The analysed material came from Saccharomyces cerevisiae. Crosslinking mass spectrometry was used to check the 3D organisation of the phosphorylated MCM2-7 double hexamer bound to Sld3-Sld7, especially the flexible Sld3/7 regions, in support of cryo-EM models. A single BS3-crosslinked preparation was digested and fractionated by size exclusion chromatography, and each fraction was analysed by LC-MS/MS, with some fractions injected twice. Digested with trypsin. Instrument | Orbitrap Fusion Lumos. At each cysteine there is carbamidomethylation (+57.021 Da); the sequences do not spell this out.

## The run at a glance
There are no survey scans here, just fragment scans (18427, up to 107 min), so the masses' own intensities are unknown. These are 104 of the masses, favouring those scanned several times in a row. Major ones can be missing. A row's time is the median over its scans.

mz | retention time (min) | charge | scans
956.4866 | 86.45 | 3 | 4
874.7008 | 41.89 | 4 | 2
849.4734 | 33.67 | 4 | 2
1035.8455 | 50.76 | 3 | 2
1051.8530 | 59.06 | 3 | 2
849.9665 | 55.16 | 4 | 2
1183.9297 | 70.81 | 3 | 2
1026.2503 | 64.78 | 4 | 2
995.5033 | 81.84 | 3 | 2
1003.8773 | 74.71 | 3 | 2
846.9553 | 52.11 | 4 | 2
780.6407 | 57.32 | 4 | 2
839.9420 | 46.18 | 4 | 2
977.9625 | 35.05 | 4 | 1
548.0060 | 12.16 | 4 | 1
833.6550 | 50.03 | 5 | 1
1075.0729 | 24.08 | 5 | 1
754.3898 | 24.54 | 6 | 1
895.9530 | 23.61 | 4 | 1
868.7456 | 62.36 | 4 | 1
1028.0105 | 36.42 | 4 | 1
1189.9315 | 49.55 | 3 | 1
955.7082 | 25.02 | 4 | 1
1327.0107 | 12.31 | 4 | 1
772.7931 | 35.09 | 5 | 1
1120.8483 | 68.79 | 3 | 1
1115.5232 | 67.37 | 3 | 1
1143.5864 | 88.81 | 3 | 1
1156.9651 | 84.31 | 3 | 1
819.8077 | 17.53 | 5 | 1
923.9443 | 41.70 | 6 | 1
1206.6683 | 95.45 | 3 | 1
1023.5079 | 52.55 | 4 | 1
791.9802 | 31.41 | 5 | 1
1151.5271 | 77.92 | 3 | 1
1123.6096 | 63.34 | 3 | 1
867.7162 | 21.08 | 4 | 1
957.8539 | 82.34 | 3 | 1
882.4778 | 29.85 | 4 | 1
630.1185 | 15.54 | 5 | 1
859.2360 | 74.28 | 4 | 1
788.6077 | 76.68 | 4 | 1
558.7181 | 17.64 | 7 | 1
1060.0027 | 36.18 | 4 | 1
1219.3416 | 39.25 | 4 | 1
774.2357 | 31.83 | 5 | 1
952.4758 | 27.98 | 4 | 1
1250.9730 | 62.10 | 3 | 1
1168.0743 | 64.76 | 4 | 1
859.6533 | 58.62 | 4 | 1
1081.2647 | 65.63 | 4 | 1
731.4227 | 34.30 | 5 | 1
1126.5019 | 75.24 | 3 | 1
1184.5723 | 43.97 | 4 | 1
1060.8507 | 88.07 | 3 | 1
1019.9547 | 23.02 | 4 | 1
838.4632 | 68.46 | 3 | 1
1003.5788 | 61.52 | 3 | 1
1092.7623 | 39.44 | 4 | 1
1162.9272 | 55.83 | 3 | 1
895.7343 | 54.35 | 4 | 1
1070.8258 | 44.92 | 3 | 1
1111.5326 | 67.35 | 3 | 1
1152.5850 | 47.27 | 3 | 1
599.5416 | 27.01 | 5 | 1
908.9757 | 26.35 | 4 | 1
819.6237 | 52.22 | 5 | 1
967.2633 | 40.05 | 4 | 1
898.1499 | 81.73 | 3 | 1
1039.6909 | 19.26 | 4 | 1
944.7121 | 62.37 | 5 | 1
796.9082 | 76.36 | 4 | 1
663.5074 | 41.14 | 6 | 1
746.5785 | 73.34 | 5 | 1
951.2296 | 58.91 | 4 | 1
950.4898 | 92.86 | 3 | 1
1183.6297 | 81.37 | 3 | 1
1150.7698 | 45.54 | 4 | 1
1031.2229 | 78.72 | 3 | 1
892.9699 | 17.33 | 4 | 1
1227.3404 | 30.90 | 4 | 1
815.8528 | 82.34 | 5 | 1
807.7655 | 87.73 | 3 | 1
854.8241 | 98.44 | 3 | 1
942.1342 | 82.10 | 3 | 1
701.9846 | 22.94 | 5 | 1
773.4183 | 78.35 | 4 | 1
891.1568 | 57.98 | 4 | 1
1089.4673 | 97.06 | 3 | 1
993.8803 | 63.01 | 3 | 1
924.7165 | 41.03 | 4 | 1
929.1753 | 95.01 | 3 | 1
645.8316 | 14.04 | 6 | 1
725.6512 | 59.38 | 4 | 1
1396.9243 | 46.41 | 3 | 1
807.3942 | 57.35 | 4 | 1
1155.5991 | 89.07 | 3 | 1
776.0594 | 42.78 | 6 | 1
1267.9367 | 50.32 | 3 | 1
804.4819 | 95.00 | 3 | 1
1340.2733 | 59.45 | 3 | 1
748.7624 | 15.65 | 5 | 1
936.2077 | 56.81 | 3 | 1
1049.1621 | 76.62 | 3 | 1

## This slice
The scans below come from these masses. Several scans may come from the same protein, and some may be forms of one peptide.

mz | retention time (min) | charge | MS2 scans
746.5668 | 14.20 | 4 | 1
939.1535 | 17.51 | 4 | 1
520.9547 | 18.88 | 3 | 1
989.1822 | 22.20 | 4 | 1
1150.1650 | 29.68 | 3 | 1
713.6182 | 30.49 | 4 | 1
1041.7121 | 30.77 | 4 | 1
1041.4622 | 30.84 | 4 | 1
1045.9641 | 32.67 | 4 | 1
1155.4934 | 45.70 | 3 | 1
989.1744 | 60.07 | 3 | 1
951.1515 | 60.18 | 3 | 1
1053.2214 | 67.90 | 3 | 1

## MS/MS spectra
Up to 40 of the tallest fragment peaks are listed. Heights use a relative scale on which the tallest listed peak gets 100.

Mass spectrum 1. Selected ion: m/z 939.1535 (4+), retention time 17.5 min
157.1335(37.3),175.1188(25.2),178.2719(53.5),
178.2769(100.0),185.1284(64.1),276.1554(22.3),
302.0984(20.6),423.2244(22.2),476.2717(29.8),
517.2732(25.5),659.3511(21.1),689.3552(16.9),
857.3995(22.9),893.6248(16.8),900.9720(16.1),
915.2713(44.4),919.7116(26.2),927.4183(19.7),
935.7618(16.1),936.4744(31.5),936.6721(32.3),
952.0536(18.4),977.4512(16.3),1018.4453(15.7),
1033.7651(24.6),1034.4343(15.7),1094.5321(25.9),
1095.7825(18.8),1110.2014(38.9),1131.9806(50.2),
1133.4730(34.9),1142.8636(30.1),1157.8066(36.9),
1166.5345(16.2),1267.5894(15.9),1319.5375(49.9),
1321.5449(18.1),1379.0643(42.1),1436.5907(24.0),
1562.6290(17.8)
Match: LAVGEDADINPEEHSNSGAGVENEGEDDEDHVFEK, 60%
From: DNA replication licensing factor MCM3 (MCM3, P24279), if the peptide is right
Annotation:
- b2, 185.1284
- y11, 1319.5375
- a2, 157.1335
- y9, 1133.4730
- y2, 276.1554
- y3, 423.2244
- y5, 659.3511
- internal-GED, 302.0984
- y13, 1562.6290
- y8, 1018.4453

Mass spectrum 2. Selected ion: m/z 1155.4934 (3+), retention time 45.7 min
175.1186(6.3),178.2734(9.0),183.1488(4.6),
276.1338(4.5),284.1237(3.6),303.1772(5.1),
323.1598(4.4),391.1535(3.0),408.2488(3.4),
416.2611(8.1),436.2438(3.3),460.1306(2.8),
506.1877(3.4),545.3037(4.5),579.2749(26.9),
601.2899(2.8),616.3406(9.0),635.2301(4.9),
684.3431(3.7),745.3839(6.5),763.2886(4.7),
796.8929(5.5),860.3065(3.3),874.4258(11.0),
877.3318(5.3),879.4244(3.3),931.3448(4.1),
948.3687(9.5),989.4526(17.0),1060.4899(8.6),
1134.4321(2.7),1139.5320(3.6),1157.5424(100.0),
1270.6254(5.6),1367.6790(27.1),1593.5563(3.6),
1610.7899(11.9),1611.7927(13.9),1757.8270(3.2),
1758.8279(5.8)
Match: FQDDEQNAGEDDNDIM(ox)SPLPADEEAELQR(cit)R, 70% / FQDDEQNAGEDDNDIM(ox)SPLPADEEAELQ(deam)RR, 10%
Localization is not certain.
From: DNA replication licensing factor MCM3 (MCM3, P24279), if the peptide is right
Annotation under the best match:
- y14, 1611.7927
- b8, 948.3687
- y1, 175.1186
- y15, 1758.8279
- b7, 877.3318
- b5, 635.2301
- b6, 763.2886
- b2, 276.1338
- b8-NH3, 931.3448
- internal-PAD, 284.1237
- b14, 1593.5563
- b4, 506.1877
- b7-NH3, 860.3065
- internal-DDND, 460.1306
- b10, 1134.4321

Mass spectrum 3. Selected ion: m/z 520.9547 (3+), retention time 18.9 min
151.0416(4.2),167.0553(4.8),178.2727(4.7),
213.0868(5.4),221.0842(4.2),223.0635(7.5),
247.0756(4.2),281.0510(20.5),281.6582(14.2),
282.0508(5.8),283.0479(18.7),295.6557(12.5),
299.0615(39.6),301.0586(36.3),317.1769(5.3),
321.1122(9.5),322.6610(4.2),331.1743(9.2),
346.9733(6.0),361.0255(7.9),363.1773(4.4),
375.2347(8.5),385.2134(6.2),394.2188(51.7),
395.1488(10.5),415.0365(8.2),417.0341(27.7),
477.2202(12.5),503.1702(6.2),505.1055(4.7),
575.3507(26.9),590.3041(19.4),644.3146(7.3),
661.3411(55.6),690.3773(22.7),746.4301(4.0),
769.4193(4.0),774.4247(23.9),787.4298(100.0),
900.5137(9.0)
Match: PHQNIALPDSLLSR, 99%
From: DNA replication licensing factor MCM3 (MCM3, P24279)
Annotation:
- y7, 787.4298
- b6, 661.3411
- y7 2+, 394.2188
- y5, 575.3507
- b7, 774.4247
- y6, 690.3773
- b5, 590.3041
- b5 2+, 295.6557
- b4, 477.2202
- b6 2+, 331.1743
- y8, 900.5137
- y3, 375.2347
- b6-NH3, 644.3146
- y7-H2O 2+, 385.2134
- internal-PD, 213.0868
- b3, 363.1773
- b6-NH3 2+, 322.6610
- a7, 746.4301
- y7-H2O, 769.4193

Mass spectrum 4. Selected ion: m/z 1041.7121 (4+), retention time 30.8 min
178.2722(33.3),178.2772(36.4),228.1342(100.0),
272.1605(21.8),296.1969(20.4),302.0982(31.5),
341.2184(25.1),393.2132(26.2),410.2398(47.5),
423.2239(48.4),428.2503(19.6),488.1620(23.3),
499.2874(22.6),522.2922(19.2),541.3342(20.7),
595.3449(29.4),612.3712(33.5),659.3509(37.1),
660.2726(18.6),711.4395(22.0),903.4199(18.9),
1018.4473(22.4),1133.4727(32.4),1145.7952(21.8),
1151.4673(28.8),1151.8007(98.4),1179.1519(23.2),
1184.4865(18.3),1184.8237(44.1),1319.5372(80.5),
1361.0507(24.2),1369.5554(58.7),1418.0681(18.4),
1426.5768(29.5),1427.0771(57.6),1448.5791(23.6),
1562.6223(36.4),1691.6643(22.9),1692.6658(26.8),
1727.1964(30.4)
Match: LNLSLAVGEDADIN(-nh3)PEEHSNSGAGVENEGEDDEDHVFEK, 15% / LNLSLAVGEDADINPEEHSN(-nh3)SGAGVENEGEDDEDHVFEK, 15%
Localization is not certain.
From: DNA replication licensing factor MCM3 (MCM3, P24279), if the peptide is right
Annotation under the best match:
- b2, 228.1342
- y32 3+, 1151.8007
- y11, 1319.5372
- y25-H2O 2+, 1369.5554
- y26 2+, 1427.0771
- y3, 423.2239
- b4-H2O, 410.2398
- y33 3+, 1184.8237
- y5, 659.3509
- y13, 1562.6223
- b6, 612.3712
- y9, 1133.4727
- internal-GED, 302.0982
- y32 2+, 1727.1964
- b6-NH3, 595.3449
- y14 M+1, 1692.6658
- b3, 341.2184
- y12, 1448.5791
- y14, 1691.6643
- y8, 1018.4473
- b7, 711.4395
- internal-SLA, 272.1605
- b5, 541.3342
- b4, 428.2503
- y4, 522.2922
- y7, 903.4199
- y11 2+, 660.2726
- y26-H2O 2+, 1418.0681

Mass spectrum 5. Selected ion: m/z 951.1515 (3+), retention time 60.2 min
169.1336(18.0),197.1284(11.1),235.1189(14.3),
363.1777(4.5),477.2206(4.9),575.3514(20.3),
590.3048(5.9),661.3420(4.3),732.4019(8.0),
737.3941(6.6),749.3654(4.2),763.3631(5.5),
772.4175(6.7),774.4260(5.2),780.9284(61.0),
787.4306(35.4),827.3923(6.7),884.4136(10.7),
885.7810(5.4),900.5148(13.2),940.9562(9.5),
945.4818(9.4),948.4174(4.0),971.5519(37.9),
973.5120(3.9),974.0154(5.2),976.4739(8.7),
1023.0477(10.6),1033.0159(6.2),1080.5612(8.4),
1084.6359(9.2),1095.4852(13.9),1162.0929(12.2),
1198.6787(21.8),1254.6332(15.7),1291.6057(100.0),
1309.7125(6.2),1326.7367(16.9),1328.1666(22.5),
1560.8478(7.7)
Compared with scan 3, the neutral mass is about 1290.59 Da heavier. Shared peaks include that scan's y5, y7 and y8. Moved by the same mass, divided by the ion's charge: that scan's b5 2+ to 940.9562 (b16 2+ here), b6 2+ to 976.4739 (b17 2+ here).
Match: PVFGQYDVNRDPHQNIALPDSLLSR, 99%
From: DNA replication licensing factor MCM3 (MCM3, P24279)
Annotation:
- b11, 1291.6057
- y14 2+, 780.9284
- y9, 971.5519
- y7, 787.4306
- y23 2+, 1328.1666
- y11, 1198.6787
- y5, 575.3514
- a2, 169.1336
- y12, 1326.7367
- y22 2+, 1254.6332
- internal-PH, 235.1189
- y8, 900.5148
- y20 2+, 1162.0929
- b2, 197.1284
- b15 2+, 884.4136
- y18 2+, 1023.0477
- b16 2+, 940.9562
- precursor-NH3 3+, 945.4818
- y10, 1084.6359
- b17 2+, 976.4739
- y19 2+, 1080.5612
- y13 2+, 732.4019
- y14, 1560.8478
- y14-NH3 2+, 772.4175
- b14 2+, 827.3923
- b18 2+, 1033.0159
- y12-NH3, 1309.7125
- internal-PHQNI, 590.3048
- b13 2+, 763.3631
- y23 3+, 885.7810
- y17 2+ M+1, 974.0154
- internal-PHQN, 477.2206
- internal-PHQ, 363.1777
- internal-PHQNIA, 661.3420
- y17 2+, 973.5120

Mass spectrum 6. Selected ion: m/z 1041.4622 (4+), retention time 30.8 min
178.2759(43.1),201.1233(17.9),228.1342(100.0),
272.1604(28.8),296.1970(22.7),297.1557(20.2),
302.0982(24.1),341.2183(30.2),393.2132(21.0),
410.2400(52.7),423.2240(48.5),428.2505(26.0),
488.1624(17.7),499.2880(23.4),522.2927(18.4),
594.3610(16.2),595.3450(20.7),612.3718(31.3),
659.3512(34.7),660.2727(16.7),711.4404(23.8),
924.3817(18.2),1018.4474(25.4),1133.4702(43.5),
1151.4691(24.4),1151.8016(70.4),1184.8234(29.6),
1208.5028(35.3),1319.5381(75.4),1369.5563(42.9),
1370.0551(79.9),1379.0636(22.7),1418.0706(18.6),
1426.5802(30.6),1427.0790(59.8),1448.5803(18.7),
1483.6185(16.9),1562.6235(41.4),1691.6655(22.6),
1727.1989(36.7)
Match: LNLSLAVGEDADINPEEHSNS(-h2o)GAGVENEGEDDEDHVFEK, 10% / LNLSLAVGEDADINPEEHS(-h2o)NSGAGVENEGEDDEDHVFEK, 10% / LNLSLAVGEDADINPEE(-h2o)HSNSGAGVENEGEDDEDHVFEK, 5% / LNLSLAVGEDADINPE(-h2o)EHSNSGAGVENEGEDDEDHVFEK, 5%
Localization is not certain.
From: DNA replication licensing factor MCM3 (MCM3, P24279), if the peptide is right
Annotation under the best match:
- b2, 228.1342
- y25 2+ M+1, 1370.0551
- y11, 1319.5381
- y32 3+ M+1, 1151.8016
- y26 2+ M+1, 1427.0790
- b4-H2O, 410.2400
- y3, 423.2240
- y9, 1133.4702
- y25 2+, 1369.5563
- y13, 1562.6235
- y5, 659.3512
- b6, 612.3718
- y26 2+, 1426.5802
- b3, 341.2183
- internal-SLA, 272.1604
- b4, 428.2505
- y8, 1018.4474
- y32 3+, 1151.4691
- internal-GED, 302.0982
- b7, 711.4404
- y14, 1691.6655
- b6-NH3, 595.3450
- y12, 1448.5803
- y26-NH3 2+, 1418.0706
- y4, 522.2927
- y16 2+, 924.3817
- internal-LS, 201.1233
- y11 2+, 660.2727
- b6-H2O, 594.3610

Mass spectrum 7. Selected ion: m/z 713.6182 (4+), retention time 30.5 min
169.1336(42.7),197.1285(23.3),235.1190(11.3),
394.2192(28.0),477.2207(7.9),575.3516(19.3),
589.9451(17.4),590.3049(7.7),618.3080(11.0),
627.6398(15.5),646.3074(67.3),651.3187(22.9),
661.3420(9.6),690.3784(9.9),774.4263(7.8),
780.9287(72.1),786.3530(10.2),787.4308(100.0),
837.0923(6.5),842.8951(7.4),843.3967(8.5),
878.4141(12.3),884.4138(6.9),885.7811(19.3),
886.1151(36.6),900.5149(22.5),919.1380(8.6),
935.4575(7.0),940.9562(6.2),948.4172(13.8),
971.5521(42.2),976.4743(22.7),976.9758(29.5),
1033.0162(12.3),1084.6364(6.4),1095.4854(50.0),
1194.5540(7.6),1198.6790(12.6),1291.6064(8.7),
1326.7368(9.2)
Same neutral mass as scan 5, at another charge, but 30 min earlier. Shared peaks include scan 5's y7, y8, y9, y10, y11, y12, y14 2+ and y23 3+.
Match: PVFGQYDVNRDPHQNIALPDSLLSR, 90%
From: DNA replication licensing factor MCM3 (MCM3, P24279)
Annotation:
- y7, 787.4308
- y14 2+, 780.9287
- b11 2+, 646.3074
- a2, 169.1336
- y9, 971.5521
- y23 3+ M+1, 886.1151
- b17 2+ M+1, 976.9758
- y7 2+, 394.2192
- b2, 197.1285
- b17 3+, 651.3187
- b17 2+, 976.4743
- y8, 900.5149
- y23 3+, 885.7811
- y5, 575.3516
- b15 3+, 589.9451
- b16 3+, 627.6398
- y11, 1198.6790
- b18 2+, 1033.0162
- internal-PH, 235.1190
- y6, 690.3784
- internal-PHQNIA, 661.3420
- y12, 1326.7368
- b11, 1291.6064
- internal-PHQN, 477.2207
- internal-PHQNI, 590.3049
- b15 2+, 884.4138
- y10, 1084.6364
- b16 2+, 940.9562

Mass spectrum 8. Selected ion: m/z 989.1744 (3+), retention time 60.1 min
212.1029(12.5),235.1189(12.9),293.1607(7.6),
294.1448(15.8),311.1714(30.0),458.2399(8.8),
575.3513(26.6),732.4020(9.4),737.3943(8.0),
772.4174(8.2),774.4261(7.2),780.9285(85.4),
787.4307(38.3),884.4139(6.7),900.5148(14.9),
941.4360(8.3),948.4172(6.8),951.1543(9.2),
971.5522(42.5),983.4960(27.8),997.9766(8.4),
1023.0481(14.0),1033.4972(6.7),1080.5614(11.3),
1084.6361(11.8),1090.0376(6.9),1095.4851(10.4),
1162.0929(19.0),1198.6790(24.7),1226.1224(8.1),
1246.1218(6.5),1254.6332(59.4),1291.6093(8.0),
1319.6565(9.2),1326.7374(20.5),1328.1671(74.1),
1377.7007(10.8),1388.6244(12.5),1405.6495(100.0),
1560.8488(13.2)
Relative to scan 7, this peptide measures about 114.06 Da heavier. The peaks in common include scan 7's y5, y7, y8, y9, y10, y11, y12 and y14 2+. Moved by the same mass, divided by the ion's charge: scan 7's b11 to 1405.6495 (b12 here), b15 2+ to 941.4360 (b16 2+ here), b16 2+ to 997.9766 (b17 2+ here), b17 2+ to 1033.4972 (b18 2+ here), b18 2+ to 1090.0376 (b19 2+ here).
Match: NPVFGQYDVNRDPHQNIALPDSLLSR, 85%
From: DNA replication licensing factor MCM3 (MCM3, P24279)
Annotation:
- b12, 1405.6495
- y14 2+, 780.9285
- y23 2+, 1328.1671
- y22 2+, 1254.6332
- y9, 971.5522
- y7, 787.4307
- b3, 311.1714
- precursor-NH3 3+, 983.4960
- y5, 575.3513
- y11, 1198.6790
- y12, 1326.7374
- y20 2+, 1162.0929
- b3-NH3, 294.1448
- y8, 900.5148
- y18 2+, 1023.0481
- y14, 1560.8488
- internal-PH, 235.1189
- b2, 212.1029
- b12-NH3, 1388.6244
- y10, 1084.6361
- y19 2+, 1080.5614
- y24 2+, 1377.7007
- y13 2+, 732.4020
- y25 3+, 951.1543
- y23-NH3 2+, 1319.6565
- b4, 458.2399
- b17 2+, 997.9766
- b16 2+, 941.4360
- y14-NH3 2+, 772.4174
- y21 2+, 1226.1224
- b3-H2O, 293.1607
- b19 2+, 1090.0376
- b18 2+, 1033.4972
- b15 2+, 884.4139
- y22-NH3 2+, 1246.1218

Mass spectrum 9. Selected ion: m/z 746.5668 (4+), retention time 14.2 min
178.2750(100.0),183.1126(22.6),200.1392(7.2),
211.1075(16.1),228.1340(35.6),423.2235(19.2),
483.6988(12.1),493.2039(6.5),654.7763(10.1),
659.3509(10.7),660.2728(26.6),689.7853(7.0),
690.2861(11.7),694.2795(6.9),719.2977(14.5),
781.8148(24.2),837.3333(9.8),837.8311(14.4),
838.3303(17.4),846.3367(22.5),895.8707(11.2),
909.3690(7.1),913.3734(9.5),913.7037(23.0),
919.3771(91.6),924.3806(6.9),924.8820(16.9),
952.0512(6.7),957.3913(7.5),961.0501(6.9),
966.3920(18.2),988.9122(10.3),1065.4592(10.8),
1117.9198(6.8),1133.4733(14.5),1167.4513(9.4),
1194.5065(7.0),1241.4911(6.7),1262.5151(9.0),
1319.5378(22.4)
Match: INPEEHSNSGAGVENEGEDDEDHVFEK, 90%
From: DNA replication licensing factor MCM3 (MCM3, P24279)
Annotation:
- y25 3+, 919.3771
- b2, 228.1340
- y11 2+, 660.2728
- y13 2+, 781.8148
- y14 2+, 846.3367
- y11, 1319.5378
- y3, 423.2235
- y14-NH3 2+ M+1, 838.3303
- b2-NH3, 211.1075
- y9, 1133.4733
- y14-NH3 2+, 837.8311
- y15 2+, 895.8707
- b10, 1065.4592
- y5, 659.3509
- y14-H2O 2+, 837.3333
- y10, 1262.5151
- y26 3+, 957.3913
- a2, 200.1392
- y25 4+, 689.7853
- internal-PEEHSN, 694.2795
- y16 2+, 924.3806
- internal-PEEH, 493.2039

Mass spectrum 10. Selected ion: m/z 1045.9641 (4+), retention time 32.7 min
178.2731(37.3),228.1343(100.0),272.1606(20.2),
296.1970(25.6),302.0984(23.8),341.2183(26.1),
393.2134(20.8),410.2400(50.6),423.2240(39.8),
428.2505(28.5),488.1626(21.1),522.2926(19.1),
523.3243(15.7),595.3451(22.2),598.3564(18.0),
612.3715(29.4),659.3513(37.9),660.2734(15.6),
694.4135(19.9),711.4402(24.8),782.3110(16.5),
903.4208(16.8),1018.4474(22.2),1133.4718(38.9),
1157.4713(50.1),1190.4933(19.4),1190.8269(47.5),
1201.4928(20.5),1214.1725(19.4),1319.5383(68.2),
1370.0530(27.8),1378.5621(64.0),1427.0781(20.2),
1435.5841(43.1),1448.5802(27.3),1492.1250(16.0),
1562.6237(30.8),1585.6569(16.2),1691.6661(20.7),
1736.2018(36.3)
Relative to scan 9, the neutral mass is about 1197.59 Da heavier. Recurring here: that scan's b2, y3, y5, y9, y11 and y11 2+.
Match: LNLSLAVGEDADINPEEHSNSGAGVENEGEDDEDHVFEK, 99%
From: DNA replication licensing factor MCM3 (MCM3, P24279)
Annotation:
- b2, 228.1343
- y11, 1319.5383
- y25 2+, 1378.5621
- b4-H2O, 410.2400
- y32 3+, 1157.4713
- y33 3+ M+1, 1190.8269
- y26 2+, 1435.5841
- y3, 423.2240
- y9, 1133.4718
- y5, 659.3513
- y13, 1562.6237
- b6, 612.3715
- b4, 428.2505
- y25-NH3 2+, 1370.0530
- y12, 1448.5802
- b3, 341.2183
- b7, 711.4402
- internal-GED, 302.0984
- y8, 1018.4474
- b6-NH3, 595.3451
- y14, 1691.6661
- internal-SLA, 272.1606
- y26-NH3 2+, 1427.0781
- b7-NH3, 694.4135
- y33 3+, 1190.4933
- y34 3+, 1214.1725
- y4, 522.2926
- y7, 903.4208
- y27 2+, 1492.1250
- b5-H2O, 523.3243
- y11 2+, 660.2734

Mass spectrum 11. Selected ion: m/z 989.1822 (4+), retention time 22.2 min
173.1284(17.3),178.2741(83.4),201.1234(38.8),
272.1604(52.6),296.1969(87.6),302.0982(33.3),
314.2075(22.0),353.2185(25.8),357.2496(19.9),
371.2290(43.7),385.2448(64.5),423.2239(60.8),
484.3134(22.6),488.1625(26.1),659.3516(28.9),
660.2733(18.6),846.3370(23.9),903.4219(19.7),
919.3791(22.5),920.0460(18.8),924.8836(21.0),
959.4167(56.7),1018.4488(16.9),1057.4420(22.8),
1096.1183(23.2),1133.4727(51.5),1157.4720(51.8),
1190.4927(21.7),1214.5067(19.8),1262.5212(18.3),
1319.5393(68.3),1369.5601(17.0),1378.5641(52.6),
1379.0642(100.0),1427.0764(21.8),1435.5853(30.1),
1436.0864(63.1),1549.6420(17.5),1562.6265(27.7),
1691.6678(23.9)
Against scan 10, this peptide measures about 227.13 Da lighter. Shared peaks include that scan's y11, y11 2+, y13, y14, y25 2+, y26 2+, y32 3+ and y33 3+. Moved by the same mass: scan 10's b4 to 201.1234 (b2 here), b6 to 385.2448 (b4 here), b7 to 484.3134 (b5 here).
Match: LSLAVGEDADINPEEHSNSGAGVENEGEDDEDHVFEK, 90%
From: DNA replication licensing factor MCM3 (MCM3, P24279)
Annotation:
- y25 2+ M+1, 1379.0642
- b3-H2O, 296.1969
- y11, 1319.5393
- b4, 385.2448
- y26 2+ M+1, 1436.0864
- y3, 423.2239
- y25 2+, 1378.5641
- internal-SLA, 272.1604
- y32 3+, 1157.4720
- y9, 1133.4727
- internal-SLAV, 371.2290
- b2, 201.1234
- internal-GED, 302.0982
- y26 2+, 1435.5853
- y5, 659.3516
- y13, 1562.6265
- y14 2+, 846.3370
- y14, 1691.6678
- b5, 484.3134
- y25 3+, 919.3791
- b3, 314.2075
- y26-NH3 2+, 1427.0764
- y33 3+, 1190.4927
- a4, 357.2496
- y7, 903.4219
- y11 2+, 660.2733
- y10, 1262.5212
- y28 2+, 1549.6420
- a2, 173.1284
- y25-H2O 2+, 1369.5601
- y8, 1018.4488

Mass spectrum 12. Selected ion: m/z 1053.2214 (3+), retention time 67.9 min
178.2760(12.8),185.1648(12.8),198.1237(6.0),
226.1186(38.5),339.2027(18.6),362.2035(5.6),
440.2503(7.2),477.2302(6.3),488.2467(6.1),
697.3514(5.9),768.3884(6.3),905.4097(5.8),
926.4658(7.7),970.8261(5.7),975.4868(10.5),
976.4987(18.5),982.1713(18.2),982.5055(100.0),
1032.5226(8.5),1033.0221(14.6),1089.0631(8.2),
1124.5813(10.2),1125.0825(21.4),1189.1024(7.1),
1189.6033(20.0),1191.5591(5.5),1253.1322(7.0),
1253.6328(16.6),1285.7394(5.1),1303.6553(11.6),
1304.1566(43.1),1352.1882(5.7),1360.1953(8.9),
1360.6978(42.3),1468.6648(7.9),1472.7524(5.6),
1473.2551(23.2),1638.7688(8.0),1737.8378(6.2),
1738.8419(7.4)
Match: VIPQLTQEAINVIVK(ac)NYTDLRNDDNTK isolated at M+1, 90% / VIPQLTQ(deam)EAINVIVK(ac)NYTDLRNDDNTK, 5%
Deamidation and a 13C precursor both add about 1 Da.
From: DNA replication licensing factor MCM3 (MCM3, P24279)
Annotation under the best match:
- y25 3+ M+1, 982.5055
- y22 2+ M+1, 1304.1566
- y23 2+ M+1, 1360.6978
- y25 2+ M+1, 1473.2551
- y19 2+ M+1, 1125.0825
- y20 2+ M+1, 1189.6033
- internal-IPQ, 339.2027
- y8 M+1, 976.4987
- y25 3+, 982.1713
- y21 2+ M+1, 1253.6328
- y17 2+ M+1, 1033.0221
- a2, 185.1648
- y22 2+, 1303.6553
- y8, 975.4868
- y19 2+, 1124.5813
- y23 2+, 1360.1953
- y17 2+, 1032.5226
- y18 2+, 1089.0631
- y13, 1638.7688
- y12, 1468.6648
- y14 M+1, 1738.8419
- internal-PQLT, 440.2503
- y20 2+, 1189.1024
- y21 2+, 1253.1322
- y4, 477.2302
- y14, 1737.8378
- y8 2+, 488.2467
- internal-PQLTQE, 697.3514
- y3, 362.2035
- y25 2+, 1472.7524
- y10, 1191.5591

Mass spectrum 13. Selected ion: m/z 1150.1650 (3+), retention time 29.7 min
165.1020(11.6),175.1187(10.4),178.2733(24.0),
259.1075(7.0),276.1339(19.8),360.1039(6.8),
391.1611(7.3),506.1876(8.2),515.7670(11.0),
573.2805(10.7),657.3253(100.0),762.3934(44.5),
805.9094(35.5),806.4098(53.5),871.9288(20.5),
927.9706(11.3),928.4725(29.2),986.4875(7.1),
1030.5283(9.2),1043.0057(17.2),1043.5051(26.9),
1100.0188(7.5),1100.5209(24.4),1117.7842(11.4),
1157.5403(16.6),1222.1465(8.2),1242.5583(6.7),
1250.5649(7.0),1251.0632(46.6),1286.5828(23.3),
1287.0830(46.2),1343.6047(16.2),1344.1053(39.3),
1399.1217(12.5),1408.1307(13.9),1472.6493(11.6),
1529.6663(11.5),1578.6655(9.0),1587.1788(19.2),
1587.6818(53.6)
Match: FQDDEQNAGEDDN(deam)DIMSPLPADEEAELQRR, 80%
From: DNA replication licensing factor MCM3 (MCM3, P24279), if the peptide is right
Annotation:
- y11 2+, 657.3253
- y28 2+ M+1, 1587.6818
- y14 2+ M+1, 806.4098
- y22 2+, 1251.0632
- y23 2+ M+1, 1287.0830
- y13 2+, 762.3934
- y24 2+ M+1, 1344.1053
- y14 2+, 805.9094
- y18 2+ M+1, 1043.5051
- y19 2+, 1100.5209
- y23 2+, 1286.5828
- b2, 276.1339
- y28 2+, 1587.1788
- y18 2+, 1043.0057
- y24 2+, 1343.6047
- y25-NH3 2+, 1399.1217
- y27 2+, 1529.6663
- y16 2+, 927.9706
- y8 2+, 515.7670
- y9 2+, 573.2805
- y1, 175.1187
- y8, 1030.5283
- y28-NH3 2+, 1578.6655
- b4, 506.1876
- b3, 391.1611
- b2-NH3, 259.1075
- internal-DDE, 360.1039

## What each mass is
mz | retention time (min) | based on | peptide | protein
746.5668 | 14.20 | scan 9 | INPEEHSNSGAGVENEGEDDEDHVFEK | MCM3
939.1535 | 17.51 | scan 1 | LAVGEDADINPEEHSNSGAGVENEGEDDEDHVFEK (uncertain) | MCM3, if the peptide is right
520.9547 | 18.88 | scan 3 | PHQNIALPDSLLSR | MCM3
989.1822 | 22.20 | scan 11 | LSLAVGEDADINPEEHSNSGAGVENEGEDDEDHVFEK | MCM3
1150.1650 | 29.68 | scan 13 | FQDDEQNAGEDDN(deam)DIMSPLPADEEAELQRR (uncertain) | MCM3, if the peptide is right
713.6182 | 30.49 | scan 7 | PVFGQYDVNRDPHQNIALPDSLLSR | MCM3
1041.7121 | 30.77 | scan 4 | LNLSLAVGEDADIN(-nh3)PEEHSNSGAGVENEGEDDEDHVFEK (only a guess) | MCM3, if the peptide is right
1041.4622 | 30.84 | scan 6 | LNLSLAVGEDADINPEEHSNS(-h2o)GAGVENEGEDDEDHVFEK (only a guess) | MCM3, if the peptide is right
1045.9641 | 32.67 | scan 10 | LNLSLAVGEDADINPEEHSNSGAGVENEGEDDEDHVFEK | MCM3
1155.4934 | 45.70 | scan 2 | FQDDEQNAGEDDNDIM(ox)SPLPADEEAELQR(cit)R (uncertain) | MCM3, if the peptide is right
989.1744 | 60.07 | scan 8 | NPVFGQYDVNRDPHQNIALPDSLLSR | MCM3
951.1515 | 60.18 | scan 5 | PVFGQYDVNRDPHQNIALPDSLLSR | MCM3
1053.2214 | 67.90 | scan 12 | VIPQLTQEAINVIVK(ac)NYTDLRNDDNTK isolated at M+1 | MCM3

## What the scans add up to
- Scans 3, 5, 7, 8, 9, 10, 11 and 12: 7 peptides of DNA replication licensing factor MCM3 (MCM3, P24279). These scans cover residues 517-542, 586-624 and 667-693 of its 971 residues. Scans 1, 2, 4, 6 and 13 may belong here too.